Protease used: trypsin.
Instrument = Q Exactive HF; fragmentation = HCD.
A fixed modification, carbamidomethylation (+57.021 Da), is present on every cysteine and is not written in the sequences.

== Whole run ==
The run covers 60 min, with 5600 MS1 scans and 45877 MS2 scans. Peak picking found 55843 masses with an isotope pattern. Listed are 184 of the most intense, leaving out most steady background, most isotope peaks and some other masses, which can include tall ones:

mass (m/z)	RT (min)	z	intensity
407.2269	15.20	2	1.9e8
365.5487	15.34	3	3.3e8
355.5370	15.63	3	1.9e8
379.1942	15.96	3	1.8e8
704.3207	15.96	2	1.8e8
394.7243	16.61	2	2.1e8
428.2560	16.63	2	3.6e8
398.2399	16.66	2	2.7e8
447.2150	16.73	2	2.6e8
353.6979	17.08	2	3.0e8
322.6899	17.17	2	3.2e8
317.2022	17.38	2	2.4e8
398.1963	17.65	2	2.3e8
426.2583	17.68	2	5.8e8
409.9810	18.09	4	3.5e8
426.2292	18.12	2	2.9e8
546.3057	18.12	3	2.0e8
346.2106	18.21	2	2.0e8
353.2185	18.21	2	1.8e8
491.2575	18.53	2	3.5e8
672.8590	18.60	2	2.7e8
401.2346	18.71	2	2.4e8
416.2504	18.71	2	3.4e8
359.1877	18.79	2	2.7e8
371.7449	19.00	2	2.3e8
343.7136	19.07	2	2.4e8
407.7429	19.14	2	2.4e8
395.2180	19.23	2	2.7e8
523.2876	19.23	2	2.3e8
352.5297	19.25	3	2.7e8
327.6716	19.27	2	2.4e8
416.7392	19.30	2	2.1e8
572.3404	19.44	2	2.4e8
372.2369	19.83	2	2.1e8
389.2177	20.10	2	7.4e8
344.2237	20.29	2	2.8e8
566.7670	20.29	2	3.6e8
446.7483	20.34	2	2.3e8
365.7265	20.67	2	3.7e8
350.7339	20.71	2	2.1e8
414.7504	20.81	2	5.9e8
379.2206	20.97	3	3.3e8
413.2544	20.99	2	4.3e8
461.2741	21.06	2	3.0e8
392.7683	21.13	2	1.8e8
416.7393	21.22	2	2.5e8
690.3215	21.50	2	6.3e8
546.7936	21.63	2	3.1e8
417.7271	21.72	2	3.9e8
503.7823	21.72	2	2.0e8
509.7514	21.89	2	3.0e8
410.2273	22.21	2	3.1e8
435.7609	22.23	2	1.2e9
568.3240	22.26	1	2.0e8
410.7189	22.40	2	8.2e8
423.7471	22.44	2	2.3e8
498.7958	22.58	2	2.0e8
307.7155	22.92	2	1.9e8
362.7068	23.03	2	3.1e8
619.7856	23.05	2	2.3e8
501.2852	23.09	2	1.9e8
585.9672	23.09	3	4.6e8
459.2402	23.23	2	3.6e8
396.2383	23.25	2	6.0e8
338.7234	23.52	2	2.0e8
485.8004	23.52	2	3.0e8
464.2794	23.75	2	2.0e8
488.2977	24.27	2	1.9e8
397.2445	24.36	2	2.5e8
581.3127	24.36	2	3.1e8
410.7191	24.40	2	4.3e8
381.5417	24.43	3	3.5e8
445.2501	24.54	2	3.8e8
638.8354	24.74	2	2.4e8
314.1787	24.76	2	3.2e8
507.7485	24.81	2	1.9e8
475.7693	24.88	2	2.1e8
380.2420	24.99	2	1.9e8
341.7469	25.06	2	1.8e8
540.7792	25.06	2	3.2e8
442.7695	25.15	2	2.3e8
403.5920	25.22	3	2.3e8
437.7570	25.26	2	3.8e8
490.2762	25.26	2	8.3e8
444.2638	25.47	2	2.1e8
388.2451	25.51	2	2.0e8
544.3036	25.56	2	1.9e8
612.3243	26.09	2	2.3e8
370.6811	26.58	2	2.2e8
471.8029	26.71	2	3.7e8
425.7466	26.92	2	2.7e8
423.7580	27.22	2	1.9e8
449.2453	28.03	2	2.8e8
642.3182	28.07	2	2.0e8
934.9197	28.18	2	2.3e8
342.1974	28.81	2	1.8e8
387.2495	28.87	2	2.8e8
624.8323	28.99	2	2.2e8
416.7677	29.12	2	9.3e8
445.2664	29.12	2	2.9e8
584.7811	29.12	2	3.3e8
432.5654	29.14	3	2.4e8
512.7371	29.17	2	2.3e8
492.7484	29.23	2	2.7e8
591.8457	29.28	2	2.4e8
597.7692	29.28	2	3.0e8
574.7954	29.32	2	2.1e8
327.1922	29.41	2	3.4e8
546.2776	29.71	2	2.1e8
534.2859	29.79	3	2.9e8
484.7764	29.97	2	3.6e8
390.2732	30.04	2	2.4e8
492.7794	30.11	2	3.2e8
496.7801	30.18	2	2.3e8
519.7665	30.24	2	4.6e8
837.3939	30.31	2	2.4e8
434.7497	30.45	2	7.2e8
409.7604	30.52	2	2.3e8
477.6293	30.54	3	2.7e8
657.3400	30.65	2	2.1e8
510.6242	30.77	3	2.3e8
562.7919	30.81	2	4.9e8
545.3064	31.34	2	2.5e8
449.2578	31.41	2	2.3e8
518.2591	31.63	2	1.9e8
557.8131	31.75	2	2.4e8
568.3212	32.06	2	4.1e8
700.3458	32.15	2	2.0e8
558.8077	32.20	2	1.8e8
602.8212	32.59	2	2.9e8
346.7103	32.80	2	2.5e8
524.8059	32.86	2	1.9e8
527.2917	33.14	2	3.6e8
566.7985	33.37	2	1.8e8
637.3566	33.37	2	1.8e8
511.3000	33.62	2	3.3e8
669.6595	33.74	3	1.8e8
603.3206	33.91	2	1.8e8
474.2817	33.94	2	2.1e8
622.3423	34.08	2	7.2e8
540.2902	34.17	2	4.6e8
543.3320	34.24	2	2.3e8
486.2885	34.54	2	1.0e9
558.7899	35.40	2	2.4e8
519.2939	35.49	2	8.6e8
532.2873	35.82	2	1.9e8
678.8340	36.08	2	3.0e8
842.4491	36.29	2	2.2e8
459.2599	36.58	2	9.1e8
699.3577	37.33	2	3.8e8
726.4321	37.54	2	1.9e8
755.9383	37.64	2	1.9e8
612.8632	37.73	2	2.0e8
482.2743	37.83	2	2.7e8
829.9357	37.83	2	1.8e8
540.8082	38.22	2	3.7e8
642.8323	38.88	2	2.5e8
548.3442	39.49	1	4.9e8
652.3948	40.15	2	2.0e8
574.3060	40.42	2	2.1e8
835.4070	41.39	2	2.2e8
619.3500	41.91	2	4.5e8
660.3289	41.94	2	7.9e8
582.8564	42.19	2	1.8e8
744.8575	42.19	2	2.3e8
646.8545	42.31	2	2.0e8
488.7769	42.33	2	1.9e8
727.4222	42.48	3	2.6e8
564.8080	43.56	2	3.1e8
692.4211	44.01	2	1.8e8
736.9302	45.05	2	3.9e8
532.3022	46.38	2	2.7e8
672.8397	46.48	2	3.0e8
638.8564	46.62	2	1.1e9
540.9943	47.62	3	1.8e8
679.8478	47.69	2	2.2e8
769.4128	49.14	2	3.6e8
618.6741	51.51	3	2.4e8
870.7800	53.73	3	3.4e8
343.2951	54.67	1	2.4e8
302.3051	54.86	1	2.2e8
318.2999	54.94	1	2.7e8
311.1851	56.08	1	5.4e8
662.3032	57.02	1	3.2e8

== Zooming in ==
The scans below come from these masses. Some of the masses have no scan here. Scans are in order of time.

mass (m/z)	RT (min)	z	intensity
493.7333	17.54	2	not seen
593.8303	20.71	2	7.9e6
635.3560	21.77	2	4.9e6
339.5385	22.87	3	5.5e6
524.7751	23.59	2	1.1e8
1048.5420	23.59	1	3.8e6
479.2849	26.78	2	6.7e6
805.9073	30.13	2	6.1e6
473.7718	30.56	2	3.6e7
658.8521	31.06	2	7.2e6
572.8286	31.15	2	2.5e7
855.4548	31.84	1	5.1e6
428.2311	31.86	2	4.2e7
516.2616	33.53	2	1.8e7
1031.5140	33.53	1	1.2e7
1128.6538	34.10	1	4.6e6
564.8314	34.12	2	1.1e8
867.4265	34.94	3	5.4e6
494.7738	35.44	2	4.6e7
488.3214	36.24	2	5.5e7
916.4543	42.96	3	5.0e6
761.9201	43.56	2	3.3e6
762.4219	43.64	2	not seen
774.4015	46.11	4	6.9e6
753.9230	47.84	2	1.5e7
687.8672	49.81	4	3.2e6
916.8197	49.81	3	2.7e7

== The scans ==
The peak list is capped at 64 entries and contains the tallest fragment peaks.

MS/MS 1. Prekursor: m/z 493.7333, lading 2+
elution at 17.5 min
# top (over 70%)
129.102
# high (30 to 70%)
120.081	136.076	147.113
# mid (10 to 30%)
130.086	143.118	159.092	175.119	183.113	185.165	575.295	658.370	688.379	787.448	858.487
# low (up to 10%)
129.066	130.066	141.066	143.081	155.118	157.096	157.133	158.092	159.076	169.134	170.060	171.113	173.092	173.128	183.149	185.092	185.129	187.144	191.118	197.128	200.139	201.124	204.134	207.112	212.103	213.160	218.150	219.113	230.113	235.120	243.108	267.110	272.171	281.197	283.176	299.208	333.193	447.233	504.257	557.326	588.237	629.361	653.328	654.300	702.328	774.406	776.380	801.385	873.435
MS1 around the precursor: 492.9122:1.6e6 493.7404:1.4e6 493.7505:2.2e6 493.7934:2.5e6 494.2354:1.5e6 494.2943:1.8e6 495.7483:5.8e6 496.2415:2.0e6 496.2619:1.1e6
Ion assignments: 120.081: immonium F, 129.102: y1-H2O, 130.086: y1-NH3, 136.076: immonium Y, 147.113: y1, 158.092: a2, 200.139: y2-H2O, 201.124: y2-NH3, 218.150: y2, 588.237: b6-H2O, 654.300: y6, 801.385: y7
Likeliest peptide: QGFGTDYAK (99%)

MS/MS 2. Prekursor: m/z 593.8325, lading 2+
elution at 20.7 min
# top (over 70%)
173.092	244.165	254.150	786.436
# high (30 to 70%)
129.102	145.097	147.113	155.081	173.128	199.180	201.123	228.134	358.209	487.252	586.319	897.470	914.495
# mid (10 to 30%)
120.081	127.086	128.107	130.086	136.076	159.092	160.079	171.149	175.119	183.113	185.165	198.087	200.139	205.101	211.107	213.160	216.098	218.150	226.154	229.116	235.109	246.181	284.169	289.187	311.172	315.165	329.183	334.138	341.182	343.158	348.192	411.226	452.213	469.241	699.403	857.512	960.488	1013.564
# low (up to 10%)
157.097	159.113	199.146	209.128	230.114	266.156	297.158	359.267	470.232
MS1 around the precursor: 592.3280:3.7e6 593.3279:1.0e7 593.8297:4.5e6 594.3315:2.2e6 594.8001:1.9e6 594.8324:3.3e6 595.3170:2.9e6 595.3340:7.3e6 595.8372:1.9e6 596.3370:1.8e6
Ion assignments: 129.102: y1-H2O, 130.086: y1-NH3, 145.097: a2, 147.113: y1, 155.081: b2-H2O, 173.092: b2, 173.128: internal-TV-CO, 183.113: internal-TV-H2O, 185.165: internal-IV-CO, 198.087: internal-QS-H2O, 200.139: internal-VQ-CO, 201.123: internal-TV, 211.107: internal-VE-H2O, 213.160: internal-IV, 216.098: internal-QS, 226.154: y2-H2O, 228.134: internal-VQ, 229.116: internal-VE, 244.165: y2, 254.150: b3-H2O, 297.158: internal-VQS-H2O, 311.172: internal-TVQ-H2O, 315.165: internal-VQS, 329.183: internal-TVQ, 341.182: y3-NH3, 343.158: internal-VEN, 358.209: y3, 469.241: b5-H2O, 487.252: b5, 586.319: y5, 699.403: b7, 786.436: y7, 897.470: y8-NH3, 914.495: y8, 1013.564: y9
Likeliest peptide: ATVQSIVENPK as its M+1 isotope (90%)

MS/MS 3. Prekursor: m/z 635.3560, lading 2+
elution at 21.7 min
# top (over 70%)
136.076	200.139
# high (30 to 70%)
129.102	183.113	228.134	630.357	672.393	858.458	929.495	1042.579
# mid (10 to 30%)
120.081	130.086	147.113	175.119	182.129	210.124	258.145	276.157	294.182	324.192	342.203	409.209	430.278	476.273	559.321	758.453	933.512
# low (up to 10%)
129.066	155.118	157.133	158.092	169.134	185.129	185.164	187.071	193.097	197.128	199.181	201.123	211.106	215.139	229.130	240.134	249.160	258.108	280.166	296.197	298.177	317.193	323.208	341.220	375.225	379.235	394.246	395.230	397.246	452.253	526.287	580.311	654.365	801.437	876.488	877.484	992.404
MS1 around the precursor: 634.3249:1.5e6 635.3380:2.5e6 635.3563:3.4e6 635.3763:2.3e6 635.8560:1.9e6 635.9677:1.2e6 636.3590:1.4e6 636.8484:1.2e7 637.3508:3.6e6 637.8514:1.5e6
Ion assignments: 129.066: internal-AG, 129.102: y1-H2O, 130.086: y1-NH3, 147.113: y1, 157.133: internal-LA-CO, 169.134: internal-PV-CO, 183.113: internal-VT-H2O, 185.129: internal-LA, 187.071: internal-GE, 197.128: internal-PV, 200.139: a2, 201.123: internal-VT, 210.124: b2-H2O, 211.106: b2-NH3, 228.134: b2, 258.108: internal-AGE, 258.145: y2-H2O, 276.157: y2, 280.166: internal-PVT-H2O, 298.177: internal-PVT, 323.208: b3-H2O, 324.192: b3-NH3, 341.220: b3, 375.225: y3, 394.246: b4-H2O, 395.230: b4-NH3, 397.246: internal-PVTV, 452.253: b5-NH3, 476.273: y4, 526.287: internal-PVTVE, 580.311: b6-H2O, 672.393: y6, 801.437: y7, 858.458: y8, 877.484: b9-H2O, 929.495: y9, 1042.579: y10
Likeliest peptide: QVLAGEPVTVEK (99%)

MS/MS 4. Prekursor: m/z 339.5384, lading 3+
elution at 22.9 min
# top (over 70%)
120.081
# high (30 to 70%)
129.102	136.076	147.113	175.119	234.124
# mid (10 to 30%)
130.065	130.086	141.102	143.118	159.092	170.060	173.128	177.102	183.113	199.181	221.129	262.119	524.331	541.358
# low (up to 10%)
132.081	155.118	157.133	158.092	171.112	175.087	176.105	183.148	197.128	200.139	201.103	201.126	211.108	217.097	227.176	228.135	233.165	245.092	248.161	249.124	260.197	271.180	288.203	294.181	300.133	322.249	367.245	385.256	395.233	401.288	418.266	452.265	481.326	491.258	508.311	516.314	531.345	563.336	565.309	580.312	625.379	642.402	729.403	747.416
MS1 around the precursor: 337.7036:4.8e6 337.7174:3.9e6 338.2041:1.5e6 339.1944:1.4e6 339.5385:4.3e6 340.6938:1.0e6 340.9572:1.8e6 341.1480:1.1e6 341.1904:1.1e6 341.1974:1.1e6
Ion assignments: 120.081: immonium F, 158.092: y1-NH3, 175.119: y1, 200.139: a2, 211.108: b2-NH3, 228.135: b2, 271.180: y4++, 367.245: internal-PLR, 395.233: y6++, 452.265: y7++, 524.331: y4-NH3, 541.358: y4, 625.379: y5-NH3, 642.402: y5
Likeliest peptide: INFTPLRR (99%)

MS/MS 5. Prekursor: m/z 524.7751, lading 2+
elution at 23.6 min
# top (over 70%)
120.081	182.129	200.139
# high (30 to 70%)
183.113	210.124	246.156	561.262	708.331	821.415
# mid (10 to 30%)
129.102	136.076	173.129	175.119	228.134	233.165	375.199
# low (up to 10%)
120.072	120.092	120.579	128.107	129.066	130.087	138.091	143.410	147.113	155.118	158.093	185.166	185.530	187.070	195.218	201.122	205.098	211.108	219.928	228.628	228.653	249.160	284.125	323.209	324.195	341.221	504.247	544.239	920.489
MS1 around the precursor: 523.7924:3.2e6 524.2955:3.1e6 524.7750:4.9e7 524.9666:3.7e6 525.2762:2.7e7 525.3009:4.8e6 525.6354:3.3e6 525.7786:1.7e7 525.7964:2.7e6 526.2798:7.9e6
Ion assignments: 120.081: immonium F, 158.093: y1-NH3, 175.119: y1, 187.070: internal-GE, 200.139: a2, 205.098: internal-FG, 210.124: b2-H2O, 211.108: b2-NH3, 228.134: b2, 246.156: y2, 323.209: b3-H2O, 324.195: b3-NH3, 341.221: b3, 375.199: y3, 504.247: y4, 544.239: y5-NH3, 561.262: y5, 708.331: y6, 821.415: y7, 920.489: y8
Likeliest peptide: QVLFGEEAR (99%)

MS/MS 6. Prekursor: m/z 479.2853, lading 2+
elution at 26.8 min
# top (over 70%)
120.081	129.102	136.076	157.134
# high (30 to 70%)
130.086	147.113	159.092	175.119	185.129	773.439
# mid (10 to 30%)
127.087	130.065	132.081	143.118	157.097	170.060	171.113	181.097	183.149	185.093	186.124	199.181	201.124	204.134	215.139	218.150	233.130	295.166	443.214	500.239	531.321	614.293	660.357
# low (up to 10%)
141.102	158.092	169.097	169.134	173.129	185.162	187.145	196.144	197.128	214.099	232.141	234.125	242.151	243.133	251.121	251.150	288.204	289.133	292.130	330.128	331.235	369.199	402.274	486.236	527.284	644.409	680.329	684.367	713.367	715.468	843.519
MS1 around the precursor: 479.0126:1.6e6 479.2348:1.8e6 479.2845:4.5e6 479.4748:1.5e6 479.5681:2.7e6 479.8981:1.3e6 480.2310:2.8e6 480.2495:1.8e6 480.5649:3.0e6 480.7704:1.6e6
Ion assignments: 129.102: y1-H2O, 130.086: y1-NH3, 147.113: y1, 157.134: a2, 185.129: b2, 201.124: y2-NH3, 218.150: y2, 330.128: internal-EEA, 331.235: y3, 402.274: y4, 443.214: internal-IEEA, 531.321: y5, 660.357: y6, 773.439: y7
Likeliest peptide: ALIEEALAK (99%)

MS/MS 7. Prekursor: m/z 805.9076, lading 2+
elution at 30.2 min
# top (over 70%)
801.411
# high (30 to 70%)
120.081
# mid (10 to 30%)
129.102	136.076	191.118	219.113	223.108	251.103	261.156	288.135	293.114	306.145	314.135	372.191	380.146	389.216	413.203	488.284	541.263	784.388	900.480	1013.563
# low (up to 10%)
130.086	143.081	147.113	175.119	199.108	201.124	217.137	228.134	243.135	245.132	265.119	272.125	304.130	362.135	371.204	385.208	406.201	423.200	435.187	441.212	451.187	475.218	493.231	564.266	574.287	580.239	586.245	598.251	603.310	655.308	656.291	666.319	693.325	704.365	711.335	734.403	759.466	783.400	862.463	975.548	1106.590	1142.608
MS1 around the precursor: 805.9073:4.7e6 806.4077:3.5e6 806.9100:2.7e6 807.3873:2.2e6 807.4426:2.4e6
Ion assignments: 120.081: immonium F, 129.102: y1-H2O, 130.086: y1-NH3, 136.076: immonium Y, 147.113: y1, 191.118: a2, 199.108: internal-PT, 219.113: b2, 223.108: internal-SY-CO, 228.134: internal-VQ, 243.135: internal-EL, 251.103: internal-SY, 261.156: y2, 265.119: internal-YE-CO, 288.135: b3-H2O, 293.114: internal-YE, 306.145: b3, 314.135: internal-PTD, 362.135: internal-SYE-H2O, 371.204: y3-H2O, 372.191: y3-NH3, 380.146: internal-SYE, 389.216: y3, 406.201: internal-YEL, 413.203: internal-VPTD, 488.284: y4, 493.231: internal-SYEL, 541.263: internal-PTDVQ, 580.239: b5-H2O, 598.251: b5, 603.310: y5, 655.308: internal-PTDVQN, 693.325: b6-H2O, 704.365: y6, 711.335: b6, 783.400: y7-H2O, 784.388: y7-NH3, 801.411: y7, 900.480: y8, 1013.563: y9, 1142.608: y10
Likeliest peptide: FASYELVPTDVQNK (99%)

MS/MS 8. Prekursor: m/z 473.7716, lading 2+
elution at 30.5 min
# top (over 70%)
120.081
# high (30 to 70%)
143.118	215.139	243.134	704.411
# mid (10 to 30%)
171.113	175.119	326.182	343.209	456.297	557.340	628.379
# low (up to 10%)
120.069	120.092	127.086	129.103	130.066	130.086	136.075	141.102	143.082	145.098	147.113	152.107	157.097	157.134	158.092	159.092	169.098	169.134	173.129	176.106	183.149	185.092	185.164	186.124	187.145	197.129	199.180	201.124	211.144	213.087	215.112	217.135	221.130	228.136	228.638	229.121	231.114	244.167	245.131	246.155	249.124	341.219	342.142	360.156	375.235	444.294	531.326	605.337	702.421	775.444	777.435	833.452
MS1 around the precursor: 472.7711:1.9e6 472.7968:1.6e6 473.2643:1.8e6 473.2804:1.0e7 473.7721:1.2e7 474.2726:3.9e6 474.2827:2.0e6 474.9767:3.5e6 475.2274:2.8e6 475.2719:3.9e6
Ion assignments: 120.081: immonium F, 141.102: internal-PA-CO, 158.092: y1-NH3, 169.098: internal-PA, 175.119: y1, 183.149: internal-IP-CO, 211.144: internal-IP, 215.139: a2, 221.130: internal-FT-CO, 231.114: internal-FT-H2O, 243.134: b2, 246.155: y2, 249.124: internal-FT, 326.182: y3-NH3, 343.209: y3, 456.297: y4, 557.340: y5, 704.411: y6, 833.452: y7
Likeliest peptide: LEFTIPAR (99%)

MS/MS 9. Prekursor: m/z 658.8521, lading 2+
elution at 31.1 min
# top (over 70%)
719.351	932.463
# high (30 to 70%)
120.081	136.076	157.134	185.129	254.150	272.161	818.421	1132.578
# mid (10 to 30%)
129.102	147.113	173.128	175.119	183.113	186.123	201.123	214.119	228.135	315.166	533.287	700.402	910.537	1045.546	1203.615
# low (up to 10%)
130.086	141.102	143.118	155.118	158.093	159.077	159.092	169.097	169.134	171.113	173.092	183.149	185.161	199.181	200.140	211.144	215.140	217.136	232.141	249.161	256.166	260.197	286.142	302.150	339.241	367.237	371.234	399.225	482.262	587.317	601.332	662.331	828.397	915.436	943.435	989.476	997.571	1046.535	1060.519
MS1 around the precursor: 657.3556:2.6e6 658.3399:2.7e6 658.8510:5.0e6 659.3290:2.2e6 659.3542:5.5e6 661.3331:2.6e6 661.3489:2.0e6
Ion assignments: 143.118: internal-LG-CO, 157.134: a2, 158.093: y1-NH3, 159.077: internal-AS, 171.113: internal-LG, 173.128: internal-SI-CO, 175.119: y1, 183.113: internal-SI-H2O, 185.129: b2, 186.123: internal-NV-CO, 200.140: internal-IN-CO, 201.123: internal-SI, 214.119: internal-NV, 228.135: internal-IN, 232.141: y2, 254.150: b3-H2O, 272.161: b3, 286.142: internal-VGE, 315.166: internal-SIN, 367.237: b4-H2O, 482.262: b5-NH3, 533.287: y5, 662.331: y6, 719.351: y7, 818.421: y8, 915.436: y9-NH3, 932.463: y9, 1045.546: y10, 1132.578: y11, 1203.615: y12
Likeliest peptide: IASINVGEGMLGR (99%)

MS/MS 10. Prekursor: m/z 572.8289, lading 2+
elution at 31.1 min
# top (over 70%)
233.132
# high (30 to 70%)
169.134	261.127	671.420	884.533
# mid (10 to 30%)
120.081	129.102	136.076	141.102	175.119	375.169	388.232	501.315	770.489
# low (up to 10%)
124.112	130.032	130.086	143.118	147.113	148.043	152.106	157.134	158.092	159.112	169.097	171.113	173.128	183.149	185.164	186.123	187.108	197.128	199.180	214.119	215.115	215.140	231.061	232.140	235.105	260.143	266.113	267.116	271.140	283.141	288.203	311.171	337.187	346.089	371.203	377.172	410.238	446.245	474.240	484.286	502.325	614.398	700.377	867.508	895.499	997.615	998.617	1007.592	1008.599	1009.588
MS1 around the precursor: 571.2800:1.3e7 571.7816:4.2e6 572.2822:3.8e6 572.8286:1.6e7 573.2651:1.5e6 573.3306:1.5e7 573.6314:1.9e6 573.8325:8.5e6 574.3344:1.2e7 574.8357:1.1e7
Ion assignments: 143.118: internal-GI-CO, 158.092: y1-NH3, 171.113: internal-GI, 175.119: y1, 186.123: internal-NV-CO, 197.128: b2-CH4SO, 214.119: internal-NV, 215.115: y2-NH3, 232.140: y2, 233.132: a2, 261.127: b2, 271.140: internal-NVG, 311.171: b3-CH4SO, 371.203: y4-NH3, 375.169: b3, 388.232: y4, 410.238: b4-CH4SO, 446.245: a4, 474.240: b4, 484.286: y5-NH3, 501.315: y5, 614.398: y6, 671.420: y7, 770.489: y8, 867.508: y9-NH3, 884.533: y9, 895.499: b9-H2O, 997.615: y10, 998.617: y10 M+1
Likeliest peptide: M[Oxidation]INVGIIGVGR (99%)

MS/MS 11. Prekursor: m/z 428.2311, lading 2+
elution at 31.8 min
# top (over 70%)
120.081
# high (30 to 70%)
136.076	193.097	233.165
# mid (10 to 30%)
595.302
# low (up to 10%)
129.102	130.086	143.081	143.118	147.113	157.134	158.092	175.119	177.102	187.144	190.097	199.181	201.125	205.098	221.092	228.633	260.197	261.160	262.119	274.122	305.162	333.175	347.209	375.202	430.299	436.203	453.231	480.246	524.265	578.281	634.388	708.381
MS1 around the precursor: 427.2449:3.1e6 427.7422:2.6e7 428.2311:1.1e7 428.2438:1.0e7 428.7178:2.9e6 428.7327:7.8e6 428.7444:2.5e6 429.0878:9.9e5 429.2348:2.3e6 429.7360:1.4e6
Ion assignments: 120.081: immonium F, 143.081: internal-AA, 158.092: y1-NH3, 175.119: y1, 233.165: a2, 261.160: b2, 274.122: internal-AAM, 305.162: y2-NH3, 436.203: y3-NH3, 453.231: y3, 524.265: y4, 578.281: y5-NH3, 595.302: y5, 708.381: y6
Likeliest peptide: FIAAMFR (99%)

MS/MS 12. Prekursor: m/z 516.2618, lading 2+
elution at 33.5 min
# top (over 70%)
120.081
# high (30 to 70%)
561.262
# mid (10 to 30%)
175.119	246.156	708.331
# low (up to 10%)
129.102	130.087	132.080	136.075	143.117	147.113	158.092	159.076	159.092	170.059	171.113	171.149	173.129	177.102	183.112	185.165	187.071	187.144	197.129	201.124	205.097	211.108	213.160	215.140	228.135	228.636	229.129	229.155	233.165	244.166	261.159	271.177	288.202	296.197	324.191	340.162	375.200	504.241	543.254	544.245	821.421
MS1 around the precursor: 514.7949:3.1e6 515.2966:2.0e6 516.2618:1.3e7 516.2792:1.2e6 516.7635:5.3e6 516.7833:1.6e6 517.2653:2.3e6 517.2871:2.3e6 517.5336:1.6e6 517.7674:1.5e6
Against scan 5, the neutral mass is about 17.03 Da lighter. Shared peaks include that scan's y1, y2, y3, y4, y5, y6 and y7. Shifted by that mass: scan 5's b2 to 211.108, b3 to 324.191.
Ion assignments: 120.081: immonium F, 158.092: y1-NH3, 159.076: internal-GE-CO, 175.119: y1, 177.102: internal-FG-CO, 183.112: a2, 185.165: internal-VL-CO, 187.071: internal-GE, 205.097: internal-FG, 211.108: b2, 213.160: internal-VL, 229.129: y2-NH3, 233.165: internal-LF-CO, 246.156: y2, 261.159: internal-LF, 296.197: a3, 324.191: b3, 375.200: y3, 504.241: y4, 543.254: y5-H2O, 561.262: y5, 708.331: y6, 821.421: y7
Likeliest peptide: [Gln->pyro-Glu]-QVLFGEEAR (99%)

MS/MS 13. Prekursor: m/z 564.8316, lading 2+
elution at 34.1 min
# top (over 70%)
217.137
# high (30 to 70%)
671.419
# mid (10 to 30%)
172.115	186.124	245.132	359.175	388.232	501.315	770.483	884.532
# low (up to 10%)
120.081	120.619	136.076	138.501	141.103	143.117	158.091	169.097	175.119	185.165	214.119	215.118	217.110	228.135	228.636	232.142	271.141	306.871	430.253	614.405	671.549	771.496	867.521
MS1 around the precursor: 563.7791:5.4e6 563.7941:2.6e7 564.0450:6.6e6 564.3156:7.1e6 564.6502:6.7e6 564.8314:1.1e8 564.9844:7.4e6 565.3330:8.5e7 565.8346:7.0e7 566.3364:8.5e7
Against scan 10, this peptide measures about 15.99 Da lighter. The peaks in common include that scan's y1, y2, y4, y5, y6, y7, y8 and y9. Moved by the same mass: that scan's b2 to 245.132, b3 to 359.175.
Ion assignments: 158.091: y1-NH3, 175.119: y1, 186.124: internal-NV-CO, 214.119: internal-NV, 215.118: y2-NH3, 217.137: a2, 228.135: internal-IN, 232.142: y2, 245.132: b2, 271.141: internal-NVG, 359.175: b3, 388.232: y4, 501.315: y5, 614.405: y6, 671.419: y7, 770.483: y8, 884.532: y9
Likeliest peptide: MINVGIIGVGR (99%)

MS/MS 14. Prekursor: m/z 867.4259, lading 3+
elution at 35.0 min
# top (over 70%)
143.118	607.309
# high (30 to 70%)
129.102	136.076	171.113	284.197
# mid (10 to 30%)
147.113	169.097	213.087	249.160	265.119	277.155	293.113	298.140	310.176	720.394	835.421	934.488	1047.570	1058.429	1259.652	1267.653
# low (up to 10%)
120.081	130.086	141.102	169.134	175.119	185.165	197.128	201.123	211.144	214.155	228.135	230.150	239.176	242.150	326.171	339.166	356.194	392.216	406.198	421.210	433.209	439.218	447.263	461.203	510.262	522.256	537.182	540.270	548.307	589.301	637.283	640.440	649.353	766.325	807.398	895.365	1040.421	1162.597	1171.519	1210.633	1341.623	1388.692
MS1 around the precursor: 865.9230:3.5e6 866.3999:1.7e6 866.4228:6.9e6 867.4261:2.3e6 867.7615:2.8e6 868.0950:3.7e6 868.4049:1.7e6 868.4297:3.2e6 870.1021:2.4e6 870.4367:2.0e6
Ion assignments: 129.102: y1-H2O, 130.086: y1-NH3, 136.076: immonium Y, 141.102: internal-PA-CO, 143.118: a2, 147.113: y1, 169.097: internal-PA, 171.113: b2, 211.144: internal-IP, 213.087: internal-PD, 230.150: internal-TK, 249.160: internal-IY-CO, 265.119: internal-YT, 277.155: internal-IY, 284.197: b3, 293.113: internal-YE, 298.140: internal-PAE, 310.176: y2, 326.171: internal-PDL, 406.198: internal-IYE, 421.210: y3-H2O, 439.218: y3, 447.263: b4, 461.203: internal-PAEY, 510.262: y4, 522.256: internal-YTKE, 537.182: internal-YEED, 540.270: internal-PDLVD, 589.301: y5-H2O, 607.309: y5, 720.394: y6, 835.421: y7, 934.488: y8, 1047.570: y9, 1162.597: y10, 1259.652: y11, 1341.623: b11, 1388.692: y12
Likeliest peptide: AVIYEEDYTKEPDLVDIPAEYK (99%)

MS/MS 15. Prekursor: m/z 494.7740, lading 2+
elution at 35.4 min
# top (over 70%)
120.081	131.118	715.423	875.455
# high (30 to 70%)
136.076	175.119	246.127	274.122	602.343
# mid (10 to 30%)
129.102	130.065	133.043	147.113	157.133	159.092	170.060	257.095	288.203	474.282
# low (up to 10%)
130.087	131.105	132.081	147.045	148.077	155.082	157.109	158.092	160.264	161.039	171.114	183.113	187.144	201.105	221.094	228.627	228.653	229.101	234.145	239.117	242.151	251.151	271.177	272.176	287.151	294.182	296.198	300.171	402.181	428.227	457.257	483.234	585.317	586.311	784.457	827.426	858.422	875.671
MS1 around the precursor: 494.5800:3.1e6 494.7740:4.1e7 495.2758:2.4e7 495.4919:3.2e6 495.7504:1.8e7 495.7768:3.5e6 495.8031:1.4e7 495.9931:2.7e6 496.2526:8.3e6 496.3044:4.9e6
Ion assignments: 133.043: immonium C(cam), 157.109: y1-H2O, 158.092: y1-NH3, 159.092: immonium W, 175.119: y1, 242.151: internal-LQ, 246.127: a2, 271.177: y2-NH3, 272.176: internal-WL-CO, 274.122: b2, 288.203: y2, 300.171: internal-WL, 402.181: internal-CLQ, 428.227: internal-LQW, 457.257: y3-NH3, 474.282: y3, 585.317: y4-NH3, 602.343: y4, 715.423: y5, 858.422: y6-NH3, 875.455: y6
Likeliest peptide: ICLQWLR (99%)

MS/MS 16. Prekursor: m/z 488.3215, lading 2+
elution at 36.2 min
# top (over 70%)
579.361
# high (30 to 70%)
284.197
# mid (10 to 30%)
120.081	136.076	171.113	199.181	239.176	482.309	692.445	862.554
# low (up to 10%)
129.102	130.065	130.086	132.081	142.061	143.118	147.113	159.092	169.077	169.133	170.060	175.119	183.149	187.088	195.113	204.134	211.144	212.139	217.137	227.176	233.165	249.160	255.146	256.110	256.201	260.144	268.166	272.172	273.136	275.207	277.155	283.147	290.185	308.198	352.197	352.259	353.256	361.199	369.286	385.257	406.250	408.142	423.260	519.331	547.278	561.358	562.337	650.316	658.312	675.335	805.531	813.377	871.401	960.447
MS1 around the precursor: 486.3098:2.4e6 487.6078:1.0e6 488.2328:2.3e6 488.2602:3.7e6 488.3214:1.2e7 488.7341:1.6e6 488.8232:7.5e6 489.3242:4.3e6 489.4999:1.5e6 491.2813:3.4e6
Ion assignments: 143.118: a2, 171.113: b2, 175.119: y1, 183.149: internal-LP-CO, 195.113: internal-PP, 211.144: internal-LP, 255.146: y2-NH3, 256.201: a3, 272.172: y2, 284.197: b3, 290.185: y5++, 308.198: internal-LPP, 385.257: y3, 482.309: y4, 562.337: y5-NH3, 579.361: y5, 692.445: y6, 805.531: y7, 862.554: y8
Likeliest peptide: IGLLPPIPR (99%)
Another precursor seems to contribute: LLYLFYEDMKK (3+, m/z 488.26): 147.113: y1, 227.176: b2, 275.207: y2, 406.250: y3, 650.316: y5, 813.377: y6, 960.447: y7

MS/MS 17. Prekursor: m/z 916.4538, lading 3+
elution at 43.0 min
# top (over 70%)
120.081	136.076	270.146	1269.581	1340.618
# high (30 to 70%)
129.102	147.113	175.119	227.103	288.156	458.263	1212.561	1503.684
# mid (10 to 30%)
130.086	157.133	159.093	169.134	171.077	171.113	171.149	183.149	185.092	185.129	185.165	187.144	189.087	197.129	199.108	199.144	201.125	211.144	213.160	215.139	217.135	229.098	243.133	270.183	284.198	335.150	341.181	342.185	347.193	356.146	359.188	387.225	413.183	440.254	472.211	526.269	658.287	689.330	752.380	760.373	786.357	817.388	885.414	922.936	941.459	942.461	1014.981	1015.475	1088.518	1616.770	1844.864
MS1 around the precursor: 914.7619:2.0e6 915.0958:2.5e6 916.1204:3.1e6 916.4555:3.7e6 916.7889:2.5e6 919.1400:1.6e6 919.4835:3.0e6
Ion assignments: 120.081: immonium F, 136.076: immonium Y, 157.133: internal-AI-CO, 159.093: immonium W, 171.077: b2-H2O, 171.113: internal-VA, 171.149: internal-VV-CO, 175.119: y1, 185.092: internal-PS, 185.129: internal-AI, 189.087: b2, 199.108: internal-PT, 199.144: internal-VV, 201.125: internal-TV, 270.146: b3-H2O, 270.183: internal-VVA, 284.198: internal-VAI, 288.156: b3, 335.150: y2, 342.185: internal-PML, 387.225: b4, 440.254: b5-H2O, 458.263: b5, 472.211: y3, 526.269: internal-PSPML, 658.287: y4, 786.357: y5, 885.414: y6, 922.936: y15++, 1014.981: y17++, 1015.475: y17++ M+1, 1088.518: y18++, 1212.561: y9, 1269.581: y10, 1340.618: y11, 1503.684: y12, 1616.770: y13, 1844.864: y15
Likeliest peptide: STVVAIFPSPMLYAGPTEVQWHCR as its M+1 isotope (99%)

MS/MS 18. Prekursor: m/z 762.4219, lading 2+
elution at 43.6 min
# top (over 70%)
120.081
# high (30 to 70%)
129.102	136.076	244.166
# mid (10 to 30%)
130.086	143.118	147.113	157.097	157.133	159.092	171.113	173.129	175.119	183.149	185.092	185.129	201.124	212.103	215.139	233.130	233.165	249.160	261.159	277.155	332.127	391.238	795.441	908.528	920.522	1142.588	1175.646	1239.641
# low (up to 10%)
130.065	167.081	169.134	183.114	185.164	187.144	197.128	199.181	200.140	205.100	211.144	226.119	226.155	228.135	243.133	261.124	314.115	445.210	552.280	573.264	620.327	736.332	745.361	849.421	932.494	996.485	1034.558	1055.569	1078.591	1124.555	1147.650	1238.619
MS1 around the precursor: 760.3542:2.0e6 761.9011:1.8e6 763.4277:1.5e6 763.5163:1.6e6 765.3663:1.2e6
Ion assignments: 120.081: immonium F, 129.102: y1-H2O, 130.086: y1-NH3, 136.076: immonium Y, 143.118: a2, 147.113: y1, 157.097: internal-PS-CO, 167.081: internal-PS-H2O, 171.113: b2, 183.149: internal-IP-CO, 185.092: internal-PS, 211.144: internal-IP, 226.155: y2-H2O, 233.165: internal-LF-CO, 244.166: y2, 249.160: internal-YL-CO, 261.159: internal-LF, 277.155: internal-YL, 314.115: internal-PSM[Oxidation]-H2O, 332.127: internal-PSM[Oxidation], 391.238: y3, 445.210: internal-IPSM[Oxidation], 620.327: y11++, 795.441: y7, 908.528: y8, 1055.569: y9, 1078.591: y10-CH4SO, 1142.588: y10, 1175.646: y11-CH4SO, 1239.641: y11
Likeliest peptide: IGIPSM[Oxidation]IGAYLFPK as its M+1 isotope (99%)

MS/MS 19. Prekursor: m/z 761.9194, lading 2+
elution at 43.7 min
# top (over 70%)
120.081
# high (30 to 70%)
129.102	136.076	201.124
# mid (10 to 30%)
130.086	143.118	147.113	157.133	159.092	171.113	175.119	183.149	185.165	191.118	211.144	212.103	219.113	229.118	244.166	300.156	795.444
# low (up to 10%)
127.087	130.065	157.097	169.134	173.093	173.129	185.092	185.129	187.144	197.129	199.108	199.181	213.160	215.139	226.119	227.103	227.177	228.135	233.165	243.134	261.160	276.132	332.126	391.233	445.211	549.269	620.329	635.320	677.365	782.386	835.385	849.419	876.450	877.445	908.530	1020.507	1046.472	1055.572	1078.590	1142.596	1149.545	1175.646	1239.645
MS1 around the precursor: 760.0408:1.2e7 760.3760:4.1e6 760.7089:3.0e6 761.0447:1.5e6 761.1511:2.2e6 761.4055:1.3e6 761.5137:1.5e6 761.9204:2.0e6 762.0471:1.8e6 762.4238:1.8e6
Ion assignments: 120.081: immonium F, 129.102: y1-H2O, 130.086: y1-NH3, 136.076: immonium Y, 143.118: a2, 147.113: y1, 171.113: b2, 244.166: y2, 332.126: internal-PSM[Oxidation], 391.233: y3, 445.211: internal-IPSM[Oxidation], 620.329: y11++, 795.444: y7, 908.530: y8, 1055.572: y9, 1078.590: y10-CH4SO, 1142.596: y10, 1175.646: y11-CH4SO, 1239.645: y11
Likeliest peptide: IGIPSM[Oxidation]IGAYLFPK (99%)

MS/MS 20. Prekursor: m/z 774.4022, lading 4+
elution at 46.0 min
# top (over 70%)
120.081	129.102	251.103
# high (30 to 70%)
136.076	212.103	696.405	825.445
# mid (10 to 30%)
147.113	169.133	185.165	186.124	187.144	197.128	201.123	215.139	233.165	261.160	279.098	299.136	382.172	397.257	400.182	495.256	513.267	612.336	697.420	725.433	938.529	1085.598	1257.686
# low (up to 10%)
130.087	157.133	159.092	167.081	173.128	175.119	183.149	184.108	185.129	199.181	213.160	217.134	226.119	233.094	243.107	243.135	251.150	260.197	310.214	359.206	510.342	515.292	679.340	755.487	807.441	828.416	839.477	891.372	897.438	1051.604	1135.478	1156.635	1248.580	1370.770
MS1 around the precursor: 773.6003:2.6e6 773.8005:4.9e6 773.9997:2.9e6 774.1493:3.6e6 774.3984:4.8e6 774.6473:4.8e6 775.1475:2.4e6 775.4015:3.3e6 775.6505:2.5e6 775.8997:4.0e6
Ion assignments: 120.081: immonium F, 129.102: y1-H2O, 130.087: y1-NH3, 136.076: immonium Y, 147.113: y1, 173.128: internal-VT-CO, 184.108: internal-PN-CO, 185.165: internal-IV-CO, 187.144: internal-TI-CO, 197.128: internal-TI-H2O, 201.123: internal-VT, 212.103: internal-PN, 213.160: internal-IV, 215.139: internal-TI, 233.165: internal-FL-CO, 243.135: internal-LE, 251.103: a2, 251.150: internal-LH, 260.197: y2, 261.160: internal-FL, 279.098: b2, 299.136: internal-PNS, 397.257: y3, 400.182: internal-PNST, 510.342: y4, 513.267: internal-PNSTI, 612.336: internal-PNSTIV, 696.405: y6, 807.441: y14++, 825.445: y7, 938.529: y8, 1085.598: y9, 1156.635: y10, 1257.686: y11, 1370.770: y12
Likeliest peptide: DYPNSTIVTDSVTSDKLTAFLEGELHLK as its M+1 isotope (85%)

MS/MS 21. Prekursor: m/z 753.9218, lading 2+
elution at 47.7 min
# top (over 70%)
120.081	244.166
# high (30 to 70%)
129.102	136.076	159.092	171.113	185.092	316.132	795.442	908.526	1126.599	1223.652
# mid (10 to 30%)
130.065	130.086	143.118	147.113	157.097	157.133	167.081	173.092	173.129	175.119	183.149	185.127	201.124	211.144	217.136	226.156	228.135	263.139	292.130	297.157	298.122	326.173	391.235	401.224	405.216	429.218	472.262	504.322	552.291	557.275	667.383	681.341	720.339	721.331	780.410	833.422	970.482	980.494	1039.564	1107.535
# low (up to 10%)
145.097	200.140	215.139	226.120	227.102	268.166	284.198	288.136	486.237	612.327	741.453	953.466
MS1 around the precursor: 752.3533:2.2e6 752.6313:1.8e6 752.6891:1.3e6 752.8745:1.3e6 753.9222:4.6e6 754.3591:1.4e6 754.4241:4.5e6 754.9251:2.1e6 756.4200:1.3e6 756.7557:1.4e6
Against scan 19, the neutral mass is about 16.00 Da lighter. Shared peaks include scan 19's b2, y1, y2, y3, y7 and y8. Moved by the same mass, divided by the ion's charge: that scan's y9 to 1039.564, y10 to 1126.599, y11 to 1223.652, y11++ to 612.327.
Ion assignments: 120.081: immonium F, 129.102: y1-H2O, 130.086: y1-NH3, 136.076: immonium Y, 143.118: a2, 147.113: y1, 157.097: internal-PS-CO, 167.081: internal-PS-H2O, 171.113: b2, 183.149: internal-IP-CO, 185.092: internal-PS, 211.144: internal-IP, 226.156: y2-H2O, 244.166: y2, 268.166: internal-GIP, 284.198: b3, 292.130: internal-GAY, 298.122: internal-PSM-H2O, 316.132: internal-PSM, 391.235: y3, 405.216: internal-IGAY, 429.218: internal-IPSM, 486.237: internal-PSMIG, 504.322: y4, 557.275: internal-PSMIGA, 612.327: y11++, 667.383: y5, 795.442: y7, 908.526: y8, 1039.564: y9, 1126.599: y10, 1223.652: y11
Likeliest peptide: IGIPSMIGAYLFPK (99%)

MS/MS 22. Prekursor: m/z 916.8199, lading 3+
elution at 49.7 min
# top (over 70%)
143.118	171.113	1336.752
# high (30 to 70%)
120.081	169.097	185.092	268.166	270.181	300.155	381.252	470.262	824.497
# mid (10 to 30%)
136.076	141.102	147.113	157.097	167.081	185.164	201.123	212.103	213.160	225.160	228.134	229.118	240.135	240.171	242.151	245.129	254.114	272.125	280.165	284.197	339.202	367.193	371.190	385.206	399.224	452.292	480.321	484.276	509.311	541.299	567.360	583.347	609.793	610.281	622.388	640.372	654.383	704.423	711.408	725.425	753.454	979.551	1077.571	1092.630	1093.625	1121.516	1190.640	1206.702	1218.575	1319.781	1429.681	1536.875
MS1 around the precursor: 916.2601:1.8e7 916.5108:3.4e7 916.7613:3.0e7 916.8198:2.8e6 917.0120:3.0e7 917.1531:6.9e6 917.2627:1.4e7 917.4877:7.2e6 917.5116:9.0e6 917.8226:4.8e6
Ion assignments: 120.081: immonium F, 143.118: a2, 171.113: b2, 228.134: b3, 284.197: internal-IGL, 609.793: y10++, 610.281: y5, 1121.516: y9, 1206.702: b12, 1218.575: y10, 1319.781: b13, 1429.681: y12
Likeliest peptide: GIGLGFVQHLLALPNPPEWVFAGCR (90%)

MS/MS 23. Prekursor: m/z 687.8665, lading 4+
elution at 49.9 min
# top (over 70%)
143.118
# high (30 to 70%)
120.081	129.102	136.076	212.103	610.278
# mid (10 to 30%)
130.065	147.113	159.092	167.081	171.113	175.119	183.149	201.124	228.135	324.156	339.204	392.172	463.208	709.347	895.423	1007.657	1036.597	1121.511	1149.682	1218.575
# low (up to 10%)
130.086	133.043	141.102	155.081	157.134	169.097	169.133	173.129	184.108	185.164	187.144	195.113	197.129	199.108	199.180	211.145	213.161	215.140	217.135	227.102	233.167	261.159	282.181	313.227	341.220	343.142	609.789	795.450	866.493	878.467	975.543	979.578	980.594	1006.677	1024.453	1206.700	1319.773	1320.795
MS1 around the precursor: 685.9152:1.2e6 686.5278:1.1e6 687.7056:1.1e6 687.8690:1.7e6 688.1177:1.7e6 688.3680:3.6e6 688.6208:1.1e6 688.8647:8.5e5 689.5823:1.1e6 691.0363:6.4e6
The same neutral mass as scan 22, in a different charge state and at about the same time. Recurring here: scan 22's b2, b3, b12, b13, y5, y9, y10 and y10++.
Ion assignments: 120.081: immonium F, 133.043: immonium C(cam), 143.118: a2, 159.092: immonium W, 171.113: b2, 175.119: y1, 183.149: internal-LP-CO, 184.108: internal-PN-CO, 195.113: internal-PP, 199.108: internal-PE-CO, 211.145: internal-LP, 212.103: internal-PN, 227.102: internal-PE, 228.135: b3, 282.181: internal-ALP, 324.156: internal-PPE, 341.220: b4, 392.172: y3, 463.208: y4, 609.789: y10++, 610.278: y5, 709.347: y6, 895.423: y7, 1121.511: y9, 1206.700: b12, 1218.575: y10, 1319.773: b13
Likeliest peptide: GIGLGFVQHLLALPNPPEWVFAGCR (99%)

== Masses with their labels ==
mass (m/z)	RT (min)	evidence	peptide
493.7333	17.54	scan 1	QGFGTDYAK
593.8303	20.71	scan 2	ATVQSIVENPK as its M+1 isotope
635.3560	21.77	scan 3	QVLAGEPVTVEK
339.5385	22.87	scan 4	INFTPLRR
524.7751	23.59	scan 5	QVLFGEEAR
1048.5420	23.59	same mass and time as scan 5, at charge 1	QVLFGEEAR
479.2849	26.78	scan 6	ALIEEALAK
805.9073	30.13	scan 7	FASYELVPTDVQNK
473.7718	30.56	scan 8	LEFTIPAR
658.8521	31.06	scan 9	IASINVGEGMLGR
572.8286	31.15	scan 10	M[Oxidation]INVGIIGVGR
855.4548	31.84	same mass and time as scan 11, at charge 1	FIAAMFR
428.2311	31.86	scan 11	FIAAMFR
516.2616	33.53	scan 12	[Gln->pyro-Glu]-QVLFGEEAR
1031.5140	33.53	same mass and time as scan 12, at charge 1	[Gln->pyro-Glu]-QVLFGEEAR
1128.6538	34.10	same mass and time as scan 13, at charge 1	MINVGIIGVGR
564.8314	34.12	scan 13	MINVGIIGVGR
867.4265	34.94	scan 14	AVIYEEDYTKEPDLVDIPAEYK
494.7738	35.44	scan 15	ICLQWLR
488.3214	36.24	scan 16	IGLLPPIPR
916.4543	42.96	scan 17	STVVAIFPSPMLYAGPTEVQWHCR as its M+1 isotope
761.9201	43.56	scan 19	IGIPSM[Oxidation]IGAYLFPK
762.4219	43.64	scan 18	IGIPSM[Oxidation]IGAYLFPK as its M+1 isotope
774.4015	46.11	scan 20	DYPNSTIVTDSVTSDKLTAFLEGELHLK as its M+1 isotope
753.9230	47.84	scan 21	IGIPSMIGAYLFPK
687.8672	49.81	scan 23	GIGLGFVQHLLALPNPPEWVFAGCR
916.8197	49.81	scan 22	GIGLGFVQHLLALPNPPEWVFAGCR